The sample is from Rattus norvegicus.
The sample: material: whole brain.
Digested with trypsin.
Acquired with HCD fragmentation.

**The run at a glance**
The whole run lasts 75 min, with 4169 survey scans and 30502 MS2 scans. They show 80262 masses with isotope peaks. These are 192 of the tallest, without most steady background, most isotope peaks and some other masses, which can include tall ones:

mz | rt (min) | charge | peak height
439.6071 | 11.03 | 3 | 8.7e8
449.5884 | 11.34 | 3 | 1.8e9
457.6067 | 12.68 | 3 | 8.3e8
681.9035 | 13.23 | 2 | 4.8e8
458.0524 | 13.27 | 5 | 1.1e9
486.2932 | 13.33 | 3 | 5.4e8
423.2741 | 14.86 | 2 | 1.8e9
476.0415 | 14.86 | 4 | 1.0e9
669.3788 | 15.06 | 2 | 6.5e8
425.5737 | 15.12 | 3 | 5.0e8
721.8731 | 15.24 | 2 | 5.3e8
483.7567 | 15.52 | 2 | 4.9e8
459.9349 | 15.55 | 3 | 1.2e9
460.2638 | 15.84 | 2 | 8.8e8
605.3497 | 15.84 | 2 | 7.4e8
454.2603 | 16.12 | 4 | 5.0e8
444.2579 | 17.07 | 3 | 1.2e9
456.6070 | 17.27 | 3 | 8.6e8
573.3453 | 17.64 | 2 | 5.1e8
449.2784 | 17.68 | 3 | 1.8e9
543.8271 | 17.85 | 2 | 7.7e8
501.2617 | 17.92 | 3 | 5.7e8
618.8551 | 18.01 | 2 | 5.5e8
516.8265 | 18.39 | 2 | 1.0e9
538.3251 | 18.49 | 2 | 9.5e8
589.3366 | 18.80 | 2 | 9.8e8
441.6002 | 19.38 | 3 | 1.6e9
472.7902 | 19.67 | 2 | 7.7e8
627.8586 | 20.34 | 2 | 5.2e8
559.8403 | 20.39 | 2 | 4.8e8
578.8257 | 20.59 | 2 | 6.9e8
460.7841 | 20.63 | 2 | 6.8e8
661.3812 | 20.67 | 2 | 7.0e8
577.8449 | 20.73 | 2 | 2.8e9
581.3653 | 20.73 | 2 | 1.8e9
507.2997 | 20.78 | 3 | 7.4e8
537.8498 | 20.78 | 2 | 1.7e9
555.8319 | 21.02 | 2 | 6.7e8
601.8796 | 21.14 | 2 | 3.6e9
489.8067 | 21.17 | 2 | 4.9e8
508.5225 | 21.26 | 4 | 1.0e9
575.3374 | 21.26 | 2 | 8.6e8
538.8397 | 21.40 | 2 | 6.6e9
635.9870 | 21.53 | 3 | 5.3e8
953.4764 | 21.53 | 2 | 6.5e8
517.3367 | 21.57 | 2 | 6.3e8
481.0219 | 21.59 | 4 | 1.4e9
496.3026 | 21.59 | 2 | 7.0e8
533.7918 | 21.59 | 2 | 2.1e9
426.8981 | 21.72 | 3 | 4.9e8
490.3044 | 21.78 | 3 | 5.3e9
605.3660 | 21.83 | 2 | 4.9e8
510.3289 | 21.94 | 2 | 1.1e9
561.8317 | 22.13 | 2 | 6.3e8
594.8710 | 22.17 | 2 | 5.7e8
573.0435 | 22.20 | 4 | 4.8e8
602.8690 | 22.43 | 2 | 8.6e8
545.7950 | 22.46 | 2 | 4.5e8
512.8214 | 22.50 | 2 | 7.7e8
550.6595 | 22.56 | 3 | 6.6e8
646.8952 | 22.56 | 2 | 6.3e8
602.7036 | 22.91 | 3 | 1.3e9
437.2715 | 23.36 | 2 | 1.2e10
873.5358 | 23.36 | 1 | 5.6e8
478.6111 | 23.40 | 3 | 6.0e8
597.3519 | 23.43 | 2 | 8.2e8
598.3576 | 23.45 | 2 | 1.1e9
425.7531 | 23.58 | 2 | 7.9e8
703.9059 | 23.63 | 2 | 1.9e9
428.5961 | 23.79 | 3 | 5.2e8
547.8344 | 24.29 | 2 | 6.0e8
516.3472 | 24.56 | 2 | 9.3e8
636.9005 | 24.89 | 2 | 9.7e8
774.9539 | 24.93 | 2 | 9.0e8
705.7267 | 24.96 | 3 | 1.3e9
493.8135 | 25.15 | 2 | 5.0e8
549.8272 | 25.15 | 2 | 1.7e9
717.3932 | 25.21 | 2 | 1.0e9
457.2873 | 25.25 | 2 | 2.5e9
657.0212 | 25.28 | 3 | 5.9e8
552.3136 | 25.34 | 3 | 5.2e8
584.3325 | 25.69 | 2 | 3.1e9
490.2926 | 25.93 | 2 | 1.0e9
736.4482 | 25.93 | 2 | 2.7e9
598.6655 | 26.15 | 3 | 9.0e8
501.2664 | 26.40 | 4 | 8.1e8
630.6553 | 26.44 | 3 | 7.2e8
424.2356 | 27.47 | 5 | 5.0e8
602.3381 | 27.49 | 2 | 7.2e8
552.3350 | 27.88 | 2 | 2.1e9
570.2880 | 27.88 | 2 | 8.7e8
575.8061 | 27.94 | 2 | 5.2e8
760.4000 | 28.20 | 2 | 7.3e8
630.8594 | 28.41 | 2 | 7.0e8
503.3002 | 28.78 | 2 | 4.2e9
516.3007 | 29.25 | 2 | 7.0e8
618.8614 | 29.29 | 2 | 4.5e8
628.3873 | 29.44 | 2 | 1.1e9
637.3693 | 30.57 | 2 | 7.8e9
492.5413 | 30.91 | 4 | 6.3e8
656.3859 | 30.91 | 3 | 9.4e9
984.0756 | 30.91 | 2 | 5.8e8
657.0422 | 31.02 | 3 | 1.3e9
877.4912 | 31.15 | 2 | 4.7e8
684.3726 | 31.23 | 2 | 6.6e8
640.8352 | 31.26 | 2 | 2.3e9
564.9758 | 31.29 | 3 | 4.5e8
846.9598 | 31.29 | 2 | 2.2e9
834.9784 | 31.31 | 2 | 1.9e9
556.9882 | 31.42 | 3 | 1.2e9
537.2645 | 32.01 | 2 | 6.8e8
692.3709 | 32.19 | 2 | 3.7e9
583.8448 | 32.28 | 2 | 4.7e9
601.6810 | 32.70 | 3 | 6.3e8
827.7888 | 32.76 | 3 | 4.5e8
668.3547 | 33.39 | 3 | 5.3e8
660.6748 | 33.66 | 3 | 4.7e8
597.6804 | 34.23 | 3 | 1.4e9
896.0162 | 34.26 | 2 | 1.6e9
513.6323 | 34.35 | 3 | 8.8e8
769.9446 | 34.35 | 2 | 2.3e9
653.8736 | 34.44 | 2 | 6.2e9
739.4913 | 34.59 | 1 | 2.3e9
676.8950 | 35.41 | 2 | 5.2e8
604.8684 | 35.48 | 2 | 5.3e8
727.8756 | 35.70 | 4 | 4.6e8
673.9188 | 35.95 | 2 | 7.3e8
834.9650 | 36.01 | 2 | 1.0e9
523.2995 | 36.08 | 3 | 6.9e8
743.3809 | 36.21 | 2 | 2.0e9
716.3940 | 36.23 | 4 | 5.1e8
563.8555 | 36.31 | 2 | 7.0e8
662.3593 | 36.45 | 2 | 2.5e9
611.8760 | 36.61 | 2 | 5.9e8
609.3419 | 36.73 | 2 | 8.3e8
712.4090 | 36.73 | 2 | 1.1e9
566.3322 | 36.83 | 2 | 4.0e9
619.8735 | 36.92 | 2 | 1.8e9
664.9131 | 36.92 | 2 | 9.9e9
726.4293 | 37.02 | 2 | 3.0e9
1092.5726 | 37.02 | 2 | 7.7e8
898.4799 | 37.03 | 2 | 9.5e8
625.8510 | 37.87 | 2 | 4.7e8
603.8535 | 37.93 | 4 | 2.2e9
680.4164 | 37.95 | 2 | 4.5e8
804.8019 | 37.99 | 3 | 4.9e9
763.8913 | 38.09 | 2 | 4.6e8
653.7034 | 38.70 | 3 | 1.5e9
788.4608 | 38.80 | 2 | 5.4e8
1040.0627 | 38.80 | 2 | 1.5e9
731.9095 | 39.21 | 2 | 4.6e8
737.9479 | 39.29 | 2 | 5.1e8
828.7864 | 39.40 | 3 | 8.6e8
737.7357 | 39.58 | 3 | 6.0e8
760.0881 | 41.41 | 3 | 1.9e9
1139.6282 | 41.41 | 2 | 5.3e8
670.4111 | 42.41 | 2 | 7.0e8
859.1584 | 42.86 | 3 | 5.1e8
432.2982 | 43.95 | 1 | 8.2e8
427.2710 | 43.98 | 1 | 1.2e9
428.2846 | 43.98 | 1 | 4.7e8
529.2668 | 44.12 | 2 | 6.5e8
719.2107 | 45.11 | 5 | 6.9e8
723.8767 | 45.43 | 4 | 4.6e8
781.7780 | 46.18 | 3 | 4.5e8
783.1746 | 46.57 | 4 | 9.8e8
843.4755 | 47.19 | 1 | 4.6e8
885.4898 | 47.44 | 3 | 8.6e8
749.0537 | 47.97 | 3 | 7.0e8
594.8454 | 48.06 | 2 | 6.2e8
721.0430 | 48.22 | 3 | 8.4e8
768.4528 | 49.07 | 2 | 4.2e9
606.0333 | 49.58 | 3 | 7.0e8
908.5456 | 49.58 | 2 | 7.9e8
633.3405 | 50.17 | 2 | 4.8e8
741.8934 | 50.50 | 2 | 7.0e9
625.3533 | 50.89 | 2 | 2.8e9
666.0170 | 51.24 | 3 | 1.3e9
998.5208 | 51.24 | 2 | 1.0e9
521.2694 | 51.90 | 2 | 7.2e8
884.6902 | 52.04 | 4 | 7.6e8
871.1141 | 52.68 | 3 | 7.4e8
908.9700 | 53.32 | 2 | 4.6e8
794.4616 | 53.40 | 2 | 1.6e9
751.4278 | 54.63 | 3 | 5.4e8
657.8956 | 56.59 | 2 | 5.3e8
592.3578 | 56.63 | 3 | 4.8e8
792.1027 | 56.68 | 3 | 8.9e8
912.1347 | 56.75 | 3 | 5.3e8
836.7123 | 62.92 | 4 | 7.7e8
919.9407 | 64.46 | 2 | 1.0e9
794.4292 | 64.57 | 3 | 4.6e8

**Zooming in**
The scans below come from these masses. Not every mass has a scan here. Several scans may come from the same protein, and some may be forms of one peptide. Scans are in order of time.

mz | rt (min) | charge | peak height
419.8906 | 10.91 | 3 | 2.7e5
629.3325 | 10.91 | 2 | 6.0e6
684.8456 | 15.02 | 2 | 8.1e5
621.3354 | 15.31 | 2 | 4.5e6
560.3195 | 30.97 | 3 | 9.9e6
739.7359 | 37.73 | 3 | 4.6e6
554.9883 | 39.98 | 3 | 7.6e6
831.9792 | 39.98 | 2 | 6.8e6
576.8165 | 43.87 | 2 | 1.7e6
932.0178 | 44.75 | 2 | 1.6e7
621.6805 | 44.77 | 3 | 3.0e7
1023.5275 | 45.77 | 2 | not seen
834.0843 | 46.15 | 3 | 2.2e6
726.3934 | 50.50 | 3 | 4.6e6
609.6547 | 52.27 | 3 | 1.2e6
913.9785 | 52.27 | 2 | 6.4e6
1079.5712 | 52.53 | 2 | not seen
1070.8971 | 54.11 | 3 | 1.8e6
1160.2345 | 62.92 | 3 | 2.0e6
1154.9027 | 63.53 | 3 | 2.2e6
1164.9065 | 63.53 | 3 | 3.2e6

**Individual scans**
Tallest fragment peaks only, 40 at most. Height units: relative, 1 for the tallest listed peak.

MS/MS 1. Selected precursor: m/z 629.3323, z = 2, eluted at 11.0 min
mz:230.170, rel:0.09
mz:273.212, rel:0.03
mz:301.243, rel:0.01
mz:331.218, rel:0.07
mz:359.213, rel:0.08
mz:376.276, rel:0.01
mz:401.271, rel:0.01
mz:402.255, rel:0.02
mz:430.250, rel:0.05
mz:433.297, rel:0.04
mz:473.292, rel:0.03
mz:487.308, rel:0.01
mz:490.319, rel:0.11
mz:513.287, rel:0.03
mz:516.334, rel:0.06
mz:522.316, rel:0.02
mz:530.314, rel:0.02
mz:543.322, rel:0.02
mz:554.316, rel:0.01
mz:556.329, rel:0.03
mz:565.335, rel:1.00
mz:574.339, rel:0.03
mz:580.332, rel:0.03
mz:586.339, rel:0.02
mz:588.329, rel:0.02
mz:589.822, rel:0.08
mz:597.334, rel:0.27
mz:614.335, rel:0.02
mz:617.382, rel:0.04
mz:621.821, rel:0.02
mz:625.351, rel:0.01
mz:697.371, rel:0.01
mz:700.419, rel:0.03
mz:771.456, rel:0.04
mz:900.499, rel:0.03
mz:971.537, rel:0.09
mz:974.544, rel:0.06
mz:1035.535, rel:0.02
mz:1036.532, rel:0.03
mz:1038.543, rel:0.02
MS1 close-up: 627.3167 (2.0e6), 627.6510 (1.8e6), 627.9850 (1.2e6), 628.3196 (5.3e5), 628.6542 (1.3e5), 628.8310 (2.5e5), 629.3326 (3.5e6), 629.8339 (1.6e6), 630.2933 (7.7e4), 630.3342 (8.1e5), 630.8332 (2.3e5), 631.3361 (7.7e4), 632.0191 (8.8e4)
Match: (+229.16)-EAM(+15.99)TM(+15.99)GK(+229.16)
ID confidence: 90%
Other contenders: none found
Source protein: DENN domain containing 10 (Dennd10, A0ABK0LUV8)
Assignments: {"230.170": "cleaved tag", "331.218": "a1", "359.213": "b1", "376.276": "y1", "402.255": "a2", "430.250": "b2", "433.297": "y2", "513.287": "b3-CH4SO", "516.334": "y3-CH4SO", "580.332": "y3", "597.334": "parent-CH4SO^2+", "614.335": "b4-CH4SO", "617.382": "y4-CH4SO"}

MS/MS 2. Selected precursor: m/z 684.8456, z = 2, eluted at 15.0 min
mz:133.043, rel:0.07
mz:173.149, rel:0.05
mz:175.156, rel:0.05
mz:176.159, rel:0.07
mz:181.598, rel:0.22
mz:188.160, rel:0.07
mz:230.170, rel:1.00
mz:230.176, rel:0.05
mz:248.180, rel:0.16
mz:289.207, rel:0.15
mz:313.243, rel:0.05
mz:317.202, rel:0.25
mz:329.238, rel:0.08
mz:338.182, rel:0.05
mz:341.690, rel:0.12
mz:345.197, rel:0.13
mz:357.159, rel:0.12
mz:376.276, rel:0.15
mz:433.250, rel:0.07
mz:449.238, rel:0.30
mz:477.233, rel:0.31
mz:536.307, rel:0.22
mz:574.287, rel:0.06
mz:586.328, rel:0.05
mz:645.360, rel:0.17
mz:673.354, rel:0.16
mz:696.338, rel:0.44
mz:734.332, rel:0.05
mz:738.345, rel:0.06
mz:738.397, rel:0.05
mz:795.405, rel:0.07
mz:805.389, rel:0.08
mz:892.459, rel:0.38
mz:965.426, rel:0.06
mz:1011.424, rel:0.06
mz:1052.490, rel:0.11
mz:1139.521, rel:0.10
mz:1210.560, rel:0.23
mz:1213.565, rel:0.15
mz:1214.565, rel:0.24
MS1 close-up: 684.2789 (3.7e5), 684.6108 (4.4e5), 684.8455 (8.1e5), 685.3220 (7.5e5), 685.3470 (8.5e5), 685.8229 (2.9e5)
Match: (+229.16)-SC(+57.02)PVC(+57.02)C(+57.02)K(+229.16)
ID confidence: 99%
Other contenders: none found
Source protein: Zinc finger protein 800 (Zfp800, A0A0G2JY61)
Assignments: {"133.043": "imm C(cam)", "230.170": "cleaved tag", "289.207": "a1", "317.202": "b1", "357.159": "int(C(+57.02)PV)", "376.276": "y1", "449.238": "a2", "477.233": "b2", "536.307": "y2", "574.287": "b3", "645.360": "a4", "673.354": "b4", "696.338": "y3", "795.405": "y4", "892.459": "y5", "1052.490": "y6"}

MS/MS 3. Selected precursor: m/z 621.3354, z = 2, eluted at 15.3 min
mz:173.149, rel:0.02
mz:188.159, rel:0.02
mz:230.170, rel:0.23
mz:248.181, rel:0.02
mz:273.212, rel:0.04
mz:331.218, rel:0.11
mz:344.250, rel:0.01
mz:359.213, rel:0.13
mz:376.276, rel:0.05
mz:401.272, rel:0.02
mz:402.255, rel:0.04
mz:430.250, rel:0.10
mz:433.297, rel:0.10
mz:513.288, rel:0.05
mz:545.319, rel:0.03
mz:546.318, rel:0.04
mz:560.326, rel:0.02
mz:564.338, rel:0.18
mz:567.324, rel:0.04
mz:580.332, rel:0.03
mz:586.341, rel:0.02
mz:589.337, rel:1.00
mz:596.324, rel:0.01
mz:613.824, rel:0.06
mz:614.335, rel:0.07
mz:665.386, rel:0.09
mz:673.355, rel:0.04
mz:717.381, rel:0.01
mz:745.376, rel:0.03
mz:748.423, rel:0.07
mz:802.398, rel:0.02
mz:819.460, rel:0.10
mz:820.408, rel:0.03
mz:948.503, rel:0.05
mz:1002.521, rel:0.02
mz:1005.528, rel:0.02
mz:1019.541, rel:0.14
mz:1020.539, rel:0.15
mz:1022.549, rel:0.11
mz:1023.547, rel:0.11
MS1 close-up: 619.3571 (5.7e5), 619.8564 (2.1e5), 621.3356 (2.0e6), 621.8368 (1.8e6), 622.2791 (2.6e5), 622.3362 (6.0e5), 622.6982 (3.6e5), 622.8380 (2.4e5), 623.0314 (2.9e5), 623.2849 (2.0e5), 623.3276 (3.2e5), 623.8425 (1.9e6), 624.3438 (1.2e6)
Against scan 1, the neutral mass is about 15.99 Da lighter. The peaks in common include scan 1's b1, b2, y1 and y2. Moved by the same mass: that scan's y3 to 564.338.
Match: (+229.16)-EAM(+15.99)TMGK(+229.16)
ID confidence: 98%
Other contenders: none found
Source protein: DENN domain containing 10 (Dennd10, A0ABK0LUV8)
Assignments: {"230.170": "cleaved tag", "331.218": "a1", "359.213": "b1", "376.276": "y1", "402.255": "a2", "430.250": "b2", "433.297": "y2", "513.288": "b3-CH4SO", "564.338": "y3", "589.337": "parent-CH4SO^2+", "614.335": "b4-CH4SO", "665.386": "y4", "745.376": "b5-CH4SO", "748.423": "y5-CH4SO", "802.398": "b6-CH4SO", "819.460": "y6-CH4SO"}

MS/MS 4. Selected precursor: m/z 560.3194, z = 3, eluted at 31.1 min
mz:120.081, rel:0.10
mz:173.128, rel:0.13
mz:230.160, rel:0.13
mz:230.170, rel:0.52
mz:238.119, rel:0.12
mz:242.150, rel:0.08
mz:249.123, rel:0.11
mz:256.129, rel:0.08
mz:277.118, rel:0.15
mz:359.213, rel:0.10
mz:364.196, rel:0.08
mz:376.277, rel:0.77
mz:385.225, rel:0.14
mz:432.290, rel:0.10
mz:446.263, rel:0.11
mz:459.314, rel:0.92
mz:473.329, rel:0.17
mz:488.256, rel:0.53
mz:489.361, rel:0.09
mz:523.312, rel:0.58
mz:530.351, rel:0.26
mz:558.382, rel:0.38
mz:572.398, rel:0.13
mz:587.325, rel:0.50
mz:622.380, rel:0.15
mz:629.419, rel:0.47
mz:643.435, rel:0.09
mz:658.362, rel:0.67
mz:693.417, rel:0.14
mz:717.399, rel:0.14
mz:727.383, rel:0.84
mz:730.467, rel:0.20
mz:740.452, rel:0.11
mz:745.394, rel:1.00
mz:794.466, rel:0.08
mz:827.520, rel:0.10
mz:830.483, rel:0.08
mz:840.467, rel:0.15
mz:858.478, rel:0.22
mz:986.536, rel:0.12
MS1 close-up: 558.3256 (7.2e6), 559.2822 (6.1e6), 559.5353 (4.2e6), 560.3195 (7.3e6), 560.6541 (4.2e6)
Match: (+229.16)-EEVASLQAVM(+15.99)K(+229.16)
ID confidence: 99%
Other contenders: none found
Source protein: Rab GTPase-binding effector protein 1 (Rabep1, O35550)
Assignments: {"230.170": "cleaved tag", "242.150": "int(LQ)", "359.213": "b1", "376.277": "y1", "459.314": "y2-CH4SO", "488.256": "b2", "523.312": "y2", "558.382": "y3-CH4SO", "587.325": "b3", "622.380": "y3", "629.419": "y4-CH4SO", "658.362": "b4", "693.417": "y4", "717.399": "a5", "727.383": "b5-H2O", "745.394": "b5", "830.483": "a6", "840.467": "b6-H2O", "858.478": "b6", "986.536": "b7"}

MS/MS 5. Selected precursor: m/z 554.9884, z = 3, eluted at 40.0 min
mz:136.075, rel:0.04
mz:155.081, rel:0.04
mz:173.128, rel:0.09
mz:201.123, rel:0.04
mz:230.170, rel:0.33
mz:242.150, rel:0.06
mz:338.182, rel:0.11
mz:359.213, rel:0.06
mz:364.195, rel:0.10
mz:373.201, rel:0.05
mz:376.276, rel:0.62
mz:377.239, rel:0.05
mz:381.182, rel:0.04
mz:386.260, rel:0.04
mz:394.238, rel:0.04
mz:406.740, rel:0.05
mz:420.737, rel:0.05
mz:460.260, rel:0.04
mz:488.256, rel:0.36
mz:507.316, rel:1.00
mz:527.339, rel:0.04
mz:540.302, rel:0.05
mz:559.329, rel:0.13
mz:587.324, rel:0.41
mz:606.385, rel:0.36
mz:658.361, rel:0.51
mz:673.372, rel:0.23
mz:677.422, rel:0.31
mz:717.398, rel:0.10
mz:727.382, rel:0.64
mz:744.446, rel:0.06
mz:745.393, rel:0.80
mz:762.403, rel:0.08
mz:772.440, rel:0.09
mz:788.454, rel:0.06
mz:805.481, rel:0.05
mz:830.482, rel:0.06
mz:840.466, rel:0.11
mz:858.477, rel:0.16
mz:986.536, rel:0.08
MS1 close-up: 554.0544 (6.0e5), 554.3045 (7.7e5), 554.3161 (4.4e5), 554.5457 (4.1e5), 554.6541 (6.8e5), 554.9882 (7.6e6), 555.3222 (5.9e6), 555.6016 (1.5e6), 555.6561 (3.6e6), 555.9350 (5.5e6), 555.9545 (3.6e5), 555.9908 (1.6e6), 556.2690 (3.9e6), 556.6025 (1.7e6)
Compared with scan 4, the neutral mass is about 15.99 Da lighter. Recurring here: that scan's b1, b2, b3, b4, b5, b6, b7 and y1. Moved by the same mass: scan 4's y2 to 507.316, y3 to 606.385, y4 to 677.422.
Match: (+229.16)-EEVASLQAVMK(+229.16)
ID confidence: 99%
Other contenders: none found
Source protein: Rab GTPase-binding effector protein 1 (Rabep1, O35550)
Assignments: {"173.128": "int(SL-CO)", "201.123": "int(SL)", "230.170": "cleaved tag", "242.150": "int(LQ)", "359.213": "b1", "376.276": "y1", "460.260": "a2", "488.256": "b2", "507.316": "y2", "559.329": "a3", "587.324": "b3", "606.385": "y3", "658.361": "b4", "677.422": "y4", "717.398": "a5", "727.382": "b5-H2O", "745.393": "b5", "788.454": "y5-NH3", "805.481": "y5", "830.482": "a6", "840.466": "b6-H2O", "858.477": "b6", "986.536": "b7"}

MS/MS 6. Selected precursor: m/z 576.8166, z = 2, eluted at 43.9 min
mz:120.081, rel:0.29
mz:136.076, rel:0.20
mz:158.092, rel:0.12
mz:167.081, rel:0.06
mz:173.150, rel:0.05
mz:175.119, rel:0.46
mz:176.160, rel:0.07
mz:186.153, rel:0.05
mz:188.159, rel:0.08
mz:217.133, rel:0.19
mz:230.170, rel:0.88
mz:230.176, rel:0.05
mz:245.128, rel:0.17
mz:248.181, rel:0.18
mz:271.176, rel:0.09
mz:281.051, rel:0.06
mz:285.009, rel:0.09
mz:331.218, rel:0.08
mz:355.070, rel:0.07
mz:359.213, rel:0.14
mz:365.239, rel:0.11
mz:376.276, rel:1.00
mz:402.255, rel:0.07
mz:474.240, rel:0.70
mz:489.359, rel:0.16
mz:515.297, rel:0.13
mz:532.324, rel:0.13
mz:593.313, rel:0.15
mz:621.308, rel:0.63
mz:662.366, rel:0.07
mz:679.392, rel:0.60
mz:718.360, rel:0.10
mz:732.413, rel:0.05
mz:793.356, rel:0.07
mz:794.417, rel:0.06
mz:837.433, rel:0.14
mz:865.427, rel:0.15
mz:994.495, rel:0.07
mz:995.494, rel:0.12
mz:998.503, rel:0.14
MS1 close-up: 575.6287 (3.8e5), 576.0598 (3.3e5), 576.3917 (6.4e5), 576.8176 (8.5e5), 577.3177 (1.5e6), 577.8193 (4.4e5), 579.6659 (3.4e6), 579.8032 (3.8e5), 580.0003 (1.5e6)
Match: (+229.16)-EDFPFLR
ID confidence: 99%
Other contenders: none found
Source protein: T-kininogen 2 (P08932)
Assignments: {"120.081": "imm F", "158.092": "y1-NH3", "175.119": "y1", "217.133": "int(FP-CO)", "230.170": "cleaved tag", "245.128": "int(FP)", "271.176": "y2-NH3", "331.218": "a1", "359.213": "b1", "474.240": "b2", "515.297": "y4-NH3", "532.324": "y4", "593.313": "a3", "621.308": "b3", "662.366": "y5-NH3", "679.392": "y5", "718.360": "b4", "794.417": "y6", "837.433": "a5", "865.427": "b5"}

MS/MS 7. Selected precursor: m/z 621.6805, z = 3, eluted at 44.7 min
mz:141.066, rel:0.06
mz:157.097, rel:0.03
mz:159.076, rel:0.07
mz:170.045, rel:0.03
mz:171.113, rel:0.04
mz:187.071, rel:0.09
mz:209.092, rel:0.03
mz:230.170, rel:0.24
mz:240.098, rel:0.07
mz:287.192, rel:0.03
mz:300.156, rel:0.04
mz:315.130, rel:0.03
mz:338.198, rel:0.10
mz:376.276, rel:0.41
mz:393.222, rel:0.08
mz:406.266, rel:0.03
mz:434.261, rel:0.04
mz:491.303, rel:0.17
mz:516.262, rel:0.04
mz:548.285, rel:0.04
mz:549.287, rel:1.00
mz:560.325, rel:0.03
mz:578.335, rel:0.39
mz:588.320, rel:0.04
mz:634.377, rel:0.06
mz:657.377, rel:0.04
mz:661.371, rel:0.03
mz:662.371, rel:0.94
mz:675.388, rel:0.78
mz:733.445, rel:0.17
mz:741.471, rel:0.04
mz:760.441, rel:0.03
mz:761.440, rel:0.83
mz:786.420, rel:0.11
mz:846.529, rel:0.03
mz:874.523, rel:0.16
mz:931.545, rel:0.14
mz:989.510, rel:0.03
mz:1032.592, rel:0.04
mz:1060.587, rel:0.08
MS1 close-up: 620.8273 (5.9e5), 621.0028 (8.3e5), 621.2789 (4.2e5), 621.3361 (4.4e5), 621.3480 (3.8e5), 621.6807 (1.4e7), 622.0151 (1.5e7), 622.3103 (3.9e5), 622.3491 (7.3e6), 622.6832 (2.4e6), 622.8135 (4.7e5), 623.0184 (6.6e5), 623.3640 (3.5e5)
Match: (+229.16)-GFDLVLGEQPSDK(+229.16)
ID confidence: 99%
Other contenders: none found
Source protein: RCG46046 (Astn1, A6ID38)
Assignments: {"159.076": "int(GE-CO)", "171.113": "int(LG)", "187.071": "int(GE)", "230.170": "cleaved tag", "287.192": "b1", "300.156": "int(LGE)", "315.130": "int(GEQ)", "338.198": "y4^2+", "376.276": "y1", "393.222": "y5-H2O^2+", "406.266": "a2", "434.261": "b2", "491.303": "y2", "549.287": "b3", "560.325": "y3-H2O", "578.335": "y3", "634.377": "a4", "657.377": "y4-H2O", "662.371": "b4", "675.388": "y4", "733.445": "a5", "761.440": "b5", "786.420": "y5-NH3", "846.529": "a6", "874.523": "b6", "931.545": "b7", "989.510": "y7", "1032.592": "a8", "1060.587": "b8"}

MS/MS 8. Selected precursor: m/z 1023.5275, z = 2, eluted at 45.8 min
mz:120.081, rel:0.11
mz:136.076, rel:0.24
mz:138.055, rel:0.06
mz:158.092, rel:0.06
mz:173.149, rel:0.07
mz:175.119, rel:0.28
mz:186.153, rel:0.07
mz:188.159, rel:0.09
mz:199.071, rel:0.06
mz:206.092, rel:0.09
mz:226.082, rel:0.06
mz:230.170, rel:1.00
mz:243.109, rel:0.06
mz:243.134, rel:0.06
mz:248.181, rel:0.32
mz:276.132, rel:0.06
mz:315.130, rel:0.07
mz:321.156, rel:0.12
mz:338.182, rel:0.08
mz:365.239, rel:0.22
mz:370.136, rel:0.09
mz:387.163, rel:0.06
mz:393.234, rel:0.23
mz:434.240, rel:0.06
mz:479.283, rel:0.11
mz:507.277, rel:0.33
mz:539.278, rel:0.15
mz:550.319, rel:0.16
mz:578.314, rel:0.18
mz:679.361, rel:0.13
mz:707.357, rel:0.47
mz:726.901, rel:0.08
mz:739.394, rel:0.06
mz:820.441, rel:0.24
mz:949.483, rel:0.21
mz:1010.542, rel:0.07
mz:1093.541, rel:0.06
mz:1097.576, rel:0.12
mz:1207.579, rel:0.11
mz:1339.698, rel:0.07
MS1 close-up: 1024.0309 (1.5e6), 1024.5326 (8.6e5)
Match: (+229.16)-YNAELESGNQFLLYR
ID confidence: 99%
Other contenders: none found
Source protein: T-kininogen 2 (P08932)
Assignments: {"120.081": "imm F", "136.076": "imm Y", "158.092": "y1-NH3", "175.119": "y1", "230.170": "cleaved tag", "243.109": "int(NQ)", "243.134": "int(EL)", "276.132": "int(QF)", "315.130": "int(NAE)", "321.156": "y2-NH3", "338.182": "y2", "365.239": "a1", "387.163": "int(SGNQ)", "393.234": "b1", "434.240": "y3-NH3", "479.283": "a2", "507.277": "b2", "550.319": "a3", "578.314": "b3", "679.361": "a4", "707.357": "b4", "820.441": "b5", "949.483": "b6", "1010.542": "y8", "1093.541": "b8", "1097.576": "y9", "1207.579": "b9", "1339.698": "y11"}

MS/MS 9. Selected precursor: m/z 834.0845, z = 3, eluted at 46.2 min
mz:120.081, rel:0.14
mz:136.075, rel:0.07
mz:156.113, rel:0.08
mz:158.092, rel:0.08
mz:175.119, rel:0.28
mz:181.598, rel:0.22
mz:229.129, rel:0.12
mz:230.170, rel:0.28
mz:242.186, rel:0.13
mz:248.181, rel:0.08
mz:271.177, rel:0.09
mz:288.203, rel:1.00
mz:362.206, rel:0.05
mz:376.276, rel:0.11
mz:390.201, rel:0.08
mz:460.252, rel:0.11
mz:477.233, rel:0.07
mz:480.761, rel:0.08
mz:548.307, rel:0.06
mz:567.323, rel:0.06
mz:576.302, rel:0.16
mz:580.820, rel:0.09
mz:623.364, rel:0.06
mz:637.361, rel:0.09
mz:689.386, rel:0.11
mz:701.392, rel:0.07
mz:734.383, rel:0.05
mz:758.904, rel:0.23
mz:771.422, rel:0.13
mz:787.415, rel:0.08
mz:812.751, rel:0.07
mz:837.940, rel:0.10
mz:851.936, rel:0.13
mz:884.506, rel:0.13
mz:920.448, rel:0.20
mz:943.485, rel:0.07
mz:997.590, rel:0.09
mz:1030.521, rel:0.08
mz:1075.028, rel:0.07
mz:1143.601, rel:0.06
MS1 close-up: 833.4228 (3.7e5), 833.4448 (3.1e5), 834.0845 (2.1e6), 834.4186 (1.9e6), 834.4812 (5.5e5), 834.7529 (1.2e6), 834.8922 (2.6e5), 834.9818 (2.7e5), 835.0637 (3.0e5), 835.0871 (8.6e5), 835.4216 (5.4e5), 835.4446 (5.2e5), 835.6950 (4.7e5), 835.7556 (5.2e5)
Match: (+229.16)-C(+57.02)SVIRDSLLQDGEFTM(+15.99)DLR
ID confidence: 99%
Other contenders: none found
Source protein: Profilin-1 (Pfn1, P62963)
Assignments: {"120.081": "imm F", "158.092": "y1-NH3", "175.119": "y1", "230.170": "cleaved tag", "271.177": "y2-NH3", "288.203": "y2", "362.206": "a1", "390.201": "b1", "477.233": "b2", "480.761": "b6^2+", "548.307": "a3", "576.302": "b3", "580.820": "b8^2+", "637.361": "b9^2+", "689.386": "b4", "701.392": "b10^2+", "734.383": "y6-CH4SO", "758.904": "b11^2+", "787.415": "b12^2+", "812.751": "parent-CH4SO^3+", "851.936": "b13^2+", "920.448": "y8-CH4SO", "943.485": "b6-NH3", "1030.521": "b7-NH3", "1143.601": "b8-NH3"}

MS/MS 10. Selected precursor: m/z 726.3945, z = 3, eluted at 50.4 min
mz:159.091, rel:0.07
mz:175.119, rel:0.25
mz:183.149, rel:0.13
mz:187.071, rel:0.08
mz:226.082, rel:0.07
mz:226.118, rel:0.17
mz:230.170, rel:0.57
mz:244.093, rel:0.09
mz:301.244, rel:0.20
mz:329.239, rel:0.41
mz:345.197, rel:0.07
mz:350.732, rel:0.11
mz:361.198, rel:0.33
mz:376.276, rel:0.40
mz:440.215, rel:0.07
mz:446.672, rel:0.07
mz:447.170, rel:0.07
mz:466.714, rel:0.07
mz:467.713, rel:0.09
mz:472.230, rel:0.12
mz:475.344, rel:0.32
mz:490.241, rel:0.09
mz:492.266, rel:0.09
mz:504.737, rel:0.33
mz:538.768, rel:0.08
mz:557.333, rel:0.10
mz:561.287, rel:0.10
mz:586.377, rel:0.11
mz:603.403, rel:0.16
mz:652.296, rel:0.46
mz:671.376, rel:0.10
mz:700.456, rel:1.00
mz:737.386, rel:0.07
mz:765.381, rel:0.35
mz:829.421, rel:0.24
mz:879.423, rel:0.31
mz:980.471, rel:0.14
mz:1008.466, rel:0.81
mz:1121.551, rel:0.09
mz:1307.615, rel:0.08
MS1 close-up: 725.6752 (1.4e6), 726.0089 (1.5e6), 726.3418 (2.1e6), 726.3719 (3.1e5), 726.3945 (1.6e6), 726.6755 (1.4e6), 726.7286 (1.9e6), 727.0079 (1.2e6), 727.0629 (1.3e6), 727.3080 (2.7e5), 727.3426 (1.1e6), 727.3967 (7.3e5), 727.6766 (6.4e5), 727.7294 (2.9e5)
Match: (+229.16)-DFC(+57.02)LNEIGEAVPQVK(+229.16)
ID confidence: 99%
Other contenders: none found
Source protein: G protein-coupled receptor kinase 3 (Grk3, P26819)
Assignments: {"187.071": "int(GE)", "226.082": "int(NE-H2O)", "226.118": "int(PQ)", "230.170": "cleaved tag", "244.093": "int(NE)", "345.197": "b1", "350.732": "y4^2+", "376.276": "y1", "475.344": "y2", "492.266": "b2", "586.377": "y3-NH3", "603.403": "y3", "652.296": "b3", "700.456": "y4", "737.386": "a4", "765.381": "b4", "879.423": "b5", "980.471": "a6", "1008.466": "b6", "1121.551": "b7", "1307.615": "b9"}

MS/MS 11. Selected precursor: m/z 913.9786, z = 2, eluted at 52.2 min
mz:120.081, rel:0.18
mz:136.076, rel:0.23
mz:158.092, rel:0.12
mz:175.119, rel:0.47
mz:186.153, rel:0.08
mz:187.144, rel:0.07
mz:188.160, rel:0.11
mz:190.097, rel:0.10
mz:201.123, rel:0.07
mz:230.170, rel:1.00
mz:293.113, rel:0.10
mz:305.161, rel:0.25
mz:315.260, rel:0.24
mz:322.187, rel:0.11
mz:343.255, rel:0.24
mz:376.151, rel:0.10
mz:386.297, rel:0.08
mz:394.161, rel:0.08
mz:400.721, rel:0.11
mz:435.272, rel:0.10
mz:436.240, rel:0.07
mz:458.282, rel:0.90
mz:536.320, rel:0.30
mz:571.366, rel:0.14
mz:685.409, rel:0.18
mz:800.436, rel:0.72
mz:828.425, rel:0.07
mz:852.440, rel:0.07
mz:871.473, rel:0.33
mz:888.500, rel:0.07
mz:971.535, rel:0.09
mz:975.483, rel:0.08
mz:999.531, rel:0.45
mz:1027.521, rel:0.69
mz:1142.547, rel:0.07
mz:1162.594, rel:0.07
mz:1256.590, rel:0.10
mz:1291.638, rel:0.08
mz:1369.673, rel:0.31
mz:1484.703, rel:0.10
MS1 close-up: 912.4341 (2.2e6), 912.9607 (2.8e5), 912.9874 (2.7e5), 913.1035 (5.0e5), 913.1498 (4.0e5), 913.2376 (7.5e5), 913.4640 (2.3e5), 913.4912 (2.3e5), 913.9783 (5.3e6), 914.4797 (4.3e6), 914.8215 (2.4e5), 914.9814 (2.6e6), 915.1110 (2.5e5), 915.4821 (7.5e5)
Match: (+229.16)-LDLNDAQYETLFR
ID confidence: 99%
Other contenders: none found
Source protein: Gamma-glutamyl hydrolase (Ggh, Q62867)
Assignments: {"120.081": "imm F", "136.076": "imm Y", "158.092": "y1-NH3", "175.119": "y1", "230.170": "cleaved tag", "293.113": "int(YE)", "305.161": "y2-NH3", "315.260": "a1", "322.187": "y2", "343.255": "b1", "376.151": "int(YET-H2O)", "394.161": "int(YET)", "435.272": "y3", "458.282": "b2", "536.320": "y4", "571.366": "b3", "685.409": "b4", "800.436": "b5", "828.425": "y6", "871.473": "b6", "971.535": "a7", "999.531": "b7", "1027.521": "y8", "1142.547": "y9", "1162.594": "b8", "1256.590": "y10", "1291.638": "b9", "1369.673": "y11", "1484.703": "y12"}

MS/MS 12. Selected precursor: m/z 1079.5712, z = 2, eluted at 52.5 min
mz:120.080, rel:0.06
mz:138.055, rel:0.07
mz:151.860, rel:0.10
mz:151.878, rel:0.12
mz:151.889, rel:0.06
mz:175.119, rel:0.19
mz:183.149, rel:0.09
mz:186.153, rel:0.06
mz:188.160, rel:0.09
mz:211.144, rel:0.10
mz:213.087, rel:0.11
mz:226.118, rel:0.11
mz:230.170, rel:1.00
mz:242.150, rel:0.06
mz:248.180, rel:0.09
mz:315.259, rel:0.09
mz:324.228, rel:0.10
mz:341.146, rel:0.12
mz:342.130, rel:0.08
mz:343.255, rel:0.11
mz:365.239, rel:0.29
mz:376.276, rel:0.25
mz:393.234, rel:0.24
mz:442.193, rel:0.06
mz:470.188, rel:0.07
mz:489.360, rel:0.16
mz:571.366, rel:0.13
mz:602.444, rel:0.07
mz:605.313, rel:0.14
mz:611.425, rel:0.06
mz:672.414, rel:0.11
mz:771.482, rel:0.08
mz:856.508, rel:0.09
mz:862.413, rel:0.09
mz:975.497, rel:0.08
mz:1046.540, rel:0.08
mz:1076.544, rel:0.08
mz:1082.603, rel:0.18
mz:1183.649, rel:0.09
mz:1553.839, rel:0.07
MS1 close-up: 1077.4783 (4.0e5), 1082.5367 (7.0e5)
Match: (+229.16)-YPDEQLTPENMPLILR
ID confidence: 99%
Other contenders: none found
Source protein: Zinc finger protein 638 (Zfp638, A0ABK0LYF2)
Assignments: {"175.119": "y1", "230.170": "cleaved tag", "324.228": "int(PLI)", "341.146": "int(PEN)", "342.130": "int(PDE)", "365.239": "a1", "393.234": "b1", "442.193": "int(TPEN)", "470.188": "int(PDEQ)", "605.313": "b3", "611.425": "y5", "856.508": "y7", "862.413": "b5", "975.497": "b6", "1076.544": "b7", "1082.603": "y9", "1183.649": "y10", "1553.839": "y13"}

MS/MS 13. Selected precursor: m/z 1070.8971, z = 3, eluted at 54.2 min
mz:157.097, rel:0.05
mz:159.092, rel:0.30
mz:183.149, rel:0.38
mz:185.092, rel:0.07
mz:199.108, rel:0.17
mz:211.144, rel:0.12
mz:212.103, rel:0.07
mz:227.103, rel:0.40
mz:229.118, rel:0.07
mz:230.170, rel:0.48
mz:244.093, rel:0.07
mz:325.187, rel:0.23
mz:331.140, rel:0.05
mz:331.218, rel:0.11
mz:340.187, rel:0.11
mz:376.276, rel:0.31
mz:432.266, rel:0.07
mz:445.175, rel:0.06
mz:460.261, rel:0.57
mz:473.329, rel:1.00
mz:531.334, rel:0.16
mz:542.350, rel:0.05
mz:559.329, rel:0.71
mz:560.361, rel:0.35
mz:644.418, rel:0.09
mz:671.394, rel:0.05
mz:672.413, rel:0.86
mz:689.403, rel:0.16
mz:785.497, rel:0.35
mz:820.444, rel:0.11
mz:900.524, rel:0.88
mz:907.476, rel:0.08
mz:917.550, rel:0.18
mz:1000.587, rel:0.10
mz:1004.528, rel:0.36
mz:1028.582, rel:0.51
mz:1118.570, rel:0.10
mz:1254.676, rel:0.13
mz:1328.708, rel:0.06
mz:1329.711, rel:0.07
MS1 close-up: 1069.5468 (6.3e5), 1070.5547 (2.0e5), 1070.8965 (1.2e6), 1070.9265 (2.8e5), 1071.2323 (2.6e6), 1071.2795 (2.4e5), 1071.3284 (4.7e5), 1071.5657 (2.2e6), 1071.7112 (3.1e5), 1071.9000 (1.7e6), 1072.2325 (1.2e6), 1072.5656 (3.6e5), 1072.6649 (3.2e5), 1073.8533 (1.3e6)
Match: (+229.16)-TEVLLDQPEIWGSGQPINPSMESPK(+229.16)
ID confidence: 99%
Other contenders: none found
Source protein: SH3-containing GRB2-like protein 3-interacting protein 1 (Sgip1, P0DJJ3)
Assignments: {"157.097": "int(PS-CO)", "159.092": "imm W", "183.149": "int(PI-CO)", "185.092": "int(PS)", "199.108": "int(PE-CO)", "211.144": "int(PI)", "212.103": "int(NP)", "227.103": "int(PE)", "229.118": "int(EV)", "230.170": "cleaved tag", "244.093": "int(DQ)", "325.187": "int(PIN)", "331.140": "int(WGS)", "331.218": "b1", "340.187": "int(PEI)", "376.276": "y1", "432.266": "a2", "445.175": "int(PSME)", "460.261": "b2", "473.329": "y2", "531.334": "a3", "542.350": "y3-H2O", "559.329": "b3", "560.361": "y3", "644.418": "a4", "671.394": "y4-H2O", "672.413": "b4", "689.403": "y4", "785.497": "b5", "820.444": "y5", "900.524": "b6", "907.476": "y6", "1000.587": "a7", "1004.528": "y7", "1028.582": "b7", "1118.570": "y8", "1254.676": "b9", "1328.708": "y10", "1329.711": "y10 isotope"}

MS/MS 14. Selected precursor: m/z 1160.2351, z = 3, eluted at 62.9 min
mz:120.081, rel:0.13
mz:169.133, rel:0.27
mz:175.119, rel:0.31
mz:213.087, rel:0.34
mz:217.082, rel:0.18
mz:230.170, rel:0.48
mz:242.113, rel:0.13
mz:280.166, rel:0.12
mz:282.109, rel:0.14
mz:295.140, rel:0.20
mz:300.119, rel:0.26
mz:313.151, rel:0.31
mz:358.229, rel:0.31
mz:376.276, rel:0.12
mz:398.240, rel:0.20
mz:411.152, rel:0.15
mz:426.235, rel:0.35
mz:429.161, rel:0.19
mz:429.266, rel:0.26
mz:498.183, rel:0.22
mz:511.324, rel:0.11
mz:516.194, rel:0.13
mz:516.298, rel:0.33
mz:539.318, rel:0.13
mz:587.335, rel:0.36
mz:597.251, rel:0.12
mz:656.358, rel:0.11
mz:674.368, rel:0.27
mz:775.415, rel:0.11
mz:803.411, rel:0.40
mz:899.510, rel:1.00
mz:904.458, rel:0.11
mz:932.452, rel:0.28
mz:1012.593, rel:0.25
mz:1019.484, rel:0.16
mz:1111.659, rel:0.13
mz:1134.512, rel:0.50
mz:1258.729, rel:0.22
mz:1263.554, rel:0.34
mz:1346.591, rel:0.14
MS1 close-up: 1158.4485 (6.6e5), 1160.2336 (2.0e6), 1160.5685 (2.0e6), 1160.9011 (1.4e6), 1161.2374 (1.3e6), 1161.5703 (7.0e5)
Match: (+229.16)-QASASEESDEM(+15.99)PVPDSESVFVIPGSALLWR
ID confidence: 99%
Other contenders: none found
Source protein: a variant or close relative of Oxysterol-binding protein-related protein 1 (Osbpl1a, Q8K4M9)
Assignments: {"120.081": "imm F", "175.119": "y1", "213.087": "int(PD)", "217.082": "int(SE)", "230.170": "cleaved tag", "242.113": "int(PGS)", "282.109": "int(PDS-H2O)", "300.119": "int(PDS)", "313.151": "int(PGSA)", "358.229": "b1", "426.235": "int(PGSAL)", "429.161": "int(PDSE)", "429.266": "b2", "516.194": "int(PDSES)", "516.298": "b3", "539.318": "int(PGSALL)", "587.335": "b4", "656.358": "b5-H2O", "674.368": "b5", "775.415": "a6", "803.411": "b6", "899.510": "y8", "904.458": "a7", "932.452": "b7", "1012.593": "y9", "1019.484": "b8", "1111.659": "y10", "1134.512": "b9", "1258.729": "y11", "1263.554": "b10", "1346.591": "b11-CH4SO"}

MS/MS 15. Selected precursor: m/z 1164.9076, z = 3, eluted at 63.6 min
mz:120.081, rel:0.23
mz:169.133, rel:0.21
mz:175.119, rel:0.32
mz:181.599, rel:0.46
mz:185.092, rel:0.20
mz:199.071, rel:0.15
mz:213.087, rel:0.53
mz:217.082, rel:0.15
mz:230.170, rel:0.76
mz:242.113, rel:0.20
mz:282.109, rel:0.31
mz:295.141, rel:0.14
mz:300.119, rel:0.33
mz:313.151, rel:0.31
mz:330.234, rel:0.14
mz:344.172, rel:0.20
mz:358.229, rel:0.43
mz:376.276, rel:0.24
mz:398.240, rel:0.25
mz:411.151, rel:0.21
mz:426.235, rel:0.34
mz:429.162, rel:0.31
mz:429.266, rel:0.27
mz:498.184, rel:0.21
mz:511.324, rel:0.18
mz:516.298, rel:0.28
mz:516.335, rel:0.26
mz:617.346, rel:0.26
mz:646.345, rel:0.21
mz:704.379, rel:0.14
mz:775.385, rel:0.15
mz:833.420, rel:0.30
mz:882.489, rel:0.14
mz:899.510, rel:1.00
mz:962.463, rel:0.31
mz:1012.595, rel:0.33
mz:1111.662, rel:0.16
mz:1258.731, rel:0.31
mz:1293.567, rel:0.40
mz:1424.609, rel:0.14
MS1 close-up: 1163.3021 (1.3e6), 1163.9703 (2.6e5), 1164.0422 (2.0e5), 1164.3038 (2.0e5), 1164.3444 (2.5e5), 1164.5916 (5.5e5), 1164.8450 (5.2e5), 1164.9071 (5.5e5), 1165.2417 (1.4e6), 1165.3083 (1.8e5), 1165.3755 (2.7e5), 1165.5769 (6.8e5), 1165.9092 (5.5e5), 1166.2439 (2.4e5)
Match: (+229.16)-QASTSEESDEMPVPDSESVFVIPGSALLWR
ID confidence: 90%
Other contenders: none found
Source protein: Oxysterol-binding protein-related protein 1 (Osbpl1a, Q8K4M9)
Assignments: {"120.081": "imm F", "175.119": "y1", "185.092": "int(PD-CO)", "199.071": "int(SE-H2O)", "213.087": "int(PD)", "217.082": "int(SE)", "230.170": "cleaved tag", "242.113": "int(PGS)", "282.109": "int(PDS-H2O)", "300.119": "int(PDS)", "313.151": "int(PGSA)", "330.234": "a1", "344.172": "y2-NH3", "358.229": "b1", "426.235": "int(PGSAL)", "429.162": "int(PDSE)", "429.266": "b2", "516.298": "b3", "617.346": "b4", "704.379": "b5", "833.420": "b6", "882.489": "y8-NH3", "899.510": "y8", "962.463": "b7", "1012.595": "y9", "1111.662": "y10", "1258.731": "y11", "1293.567": "b10", "1424.609": "b11"}

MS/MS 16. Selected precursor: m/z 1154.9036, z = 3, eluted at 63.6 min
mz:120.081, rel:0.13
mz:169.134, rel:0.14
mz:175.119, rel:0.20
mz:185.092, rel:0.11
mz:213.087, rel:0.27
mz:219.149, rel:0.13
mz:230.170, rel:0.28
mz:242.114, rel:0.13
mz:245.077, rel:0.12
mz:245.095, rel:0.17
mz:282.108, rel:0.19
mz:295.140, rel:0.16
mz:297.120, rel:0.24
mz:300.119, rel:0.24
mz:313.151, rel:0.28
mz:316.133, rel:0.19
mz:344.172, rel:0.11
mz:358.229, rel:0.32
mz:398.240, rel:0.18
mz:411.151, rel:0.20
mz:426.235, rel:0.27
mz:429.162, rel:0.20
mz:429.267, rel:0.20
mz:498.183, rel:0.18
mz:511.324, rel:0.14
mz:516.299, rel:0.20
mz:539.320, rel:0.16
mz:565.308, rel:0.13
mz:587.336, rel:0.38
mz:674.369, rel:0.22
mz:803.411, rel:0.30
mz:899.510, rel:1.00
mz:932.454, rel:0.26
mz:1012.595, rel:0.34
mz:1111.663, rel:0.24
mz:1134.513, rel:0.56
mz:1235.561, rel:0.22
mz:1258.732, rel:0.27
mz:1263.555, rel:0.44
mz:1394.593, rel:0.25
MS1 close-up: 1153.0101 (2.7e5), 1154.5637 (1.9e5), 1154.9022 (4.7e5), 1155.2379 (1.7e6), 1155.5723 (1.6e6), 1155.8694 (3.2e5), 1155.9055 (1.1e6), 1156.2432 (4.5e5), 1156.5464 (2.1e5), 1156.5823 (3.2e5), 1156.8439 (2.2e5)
Relative to scan 14, this peptide measures about 15.99 Da lighter. Shared peaks include scan 14's b7, b9, b10, y1, y8, y9, y10 and y11.
Match: (+229.16)-QASASEESDEMPVPDSESVFVIPGSALLWR
ID confidence: 99%
Other contenders: none found
Source protein: a variant or close relative of Oxysterol-binding protein-related protein 1 (Osbpl1a, Q8K4M9)
Assignments: {"120.081": "imm F", "175.119": "y1", "185.092": "int(PD-CO)", "213.087": "int(PD)", "230.170": "cleaved tag", "242.114": "int(PGS)", "245.077": "int(DE)", "282.108": "int(PDS-H2O)", "300.119": "int(PDS)", "313.151": "int(PGSA)", "344.172": "y2-NH3", "358.229": "b1", "426.235": "int(PGSAL)", "429.162": "int(PDSE)", "429.267": "b2", "516.299": "b3", "539.320": "int(PGSALL)", "587.336": "b4", "674.369": "b5", "803.411": "b6", "899.510": "y8", "932.454": "b7", "1012.595": "y9", "1111.663": "y10", "1134.513": "b9", "1235.561": "a10", "1258.732": "y11", "1263.555": "b10", "1394.593": "b11"}

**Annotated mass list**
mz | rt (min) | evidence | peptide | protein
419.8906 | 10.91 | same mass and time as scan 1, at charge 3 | (+229.16)-EAM(+15.99)TM(+15.99)GK(+229.16) | Dennd10
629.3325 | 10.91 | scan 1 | (+229.16)-EAM(+15.99)TM(+15.99)GK(+229.16) | Dennd10
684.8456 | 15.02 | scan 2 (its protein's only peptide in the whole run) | (+229.16)-SC(+57.02)PVC(+57.02)C(+57.02)K(+229.16) | Zfp800 (rests on one peptide)
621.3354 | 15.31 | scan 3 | (+229.16)-EAM(+15.99)TMGK(+229.16) | Dennd10
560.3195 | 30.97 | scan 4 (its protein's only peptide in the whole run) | (+229.16)-EEVASLQAVM(+15.99)K(+229.16) | Rabep1 (rests on one peptide)
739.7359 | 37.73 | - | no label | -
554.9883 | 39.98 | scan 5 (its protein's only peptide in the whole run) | (+229.16)-EEVASLQAVMK(+229.16) | Rabep1 (rests on one peptide)
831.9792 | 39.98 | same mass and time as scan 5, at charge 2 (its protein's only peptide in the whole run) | (+229.16)-EEVASLQAVMK(+229.16) | Rabep1 (rests on one peptide)
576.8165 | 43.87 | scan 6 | (+229.16)-EDFPFLR | T-kininogen 2 (P08932)
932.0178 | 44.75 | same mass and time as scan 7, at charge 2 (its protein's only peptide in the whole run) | (+229.16)-GFDLVLGEQPSDK(+229.16) | Astn1 (rests on one peptide)
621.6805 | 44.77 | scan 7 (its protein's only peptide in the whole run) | (+229.16)-GFDLVLGEQPSDK(+229.16) | Astn1 (rests on one peptide)
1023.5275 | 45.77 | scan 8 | (+229.16)-YNAELESGNQFLLYR | T-kininogen 2 (P08932)
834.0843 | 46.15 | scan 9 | (+229.16)-C(+57.02)SVIRDSLLQDGEFTM(+15.99)DLR | Pfn1
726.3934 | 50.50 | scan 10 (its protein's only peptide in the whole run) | (+229.16)-DFC(+57.02)LNEIGEAVPQVK(+229.16) | Grk3 (rests on one peptide)
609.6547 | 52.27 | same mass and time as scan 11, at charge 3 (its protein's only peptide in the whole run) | (+229.16)-LDLNDAQYETLFR | Ggh (rests on one peptide)
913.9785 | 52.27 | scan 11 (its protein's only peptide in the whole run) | (+229.16)-LDLNDAQYETLFR | Ggh (rests on one peptide)
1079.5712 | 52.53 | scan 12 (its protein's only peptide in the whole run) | (+229.16)-YPDEQLTPENMPLILR | Zfp638 (rests on one peptide)
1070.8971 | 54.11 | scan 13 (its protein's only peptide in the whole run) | (+229.16)-TEVLLDQPEIWGSGQPINPSMESPK(+229.16) | Sgip1 (rests on one peptide)
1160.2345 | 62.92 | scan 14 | (+229.16)-QASASEESDEM(+15.99)PVPDSESVFVIPGSALLWR | a variant or close relative of Osbpl1a
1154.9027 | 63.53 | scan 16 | (+229.16)-QASASEESDEMPVPDSESVFVIPGSALLWR | a variant or close relative of Osbpl1a
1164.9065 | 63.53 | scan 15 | (+229.16)-QASTSEESDEMPVPDSESVFVIPGSALLWR | Osbpl1a

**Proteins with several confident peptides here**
- Scans 6 and 8: 2 peptides of T-kininogen 2 (P08932). These scans cover residues 44-58 and 208-214 of its 430 residues.
- Scans 14, 15 and 16: 2 peptides of Oxysterol-binding protein-related protein 1 (Osbpl1a, Q8K4M9) or of its close relatives.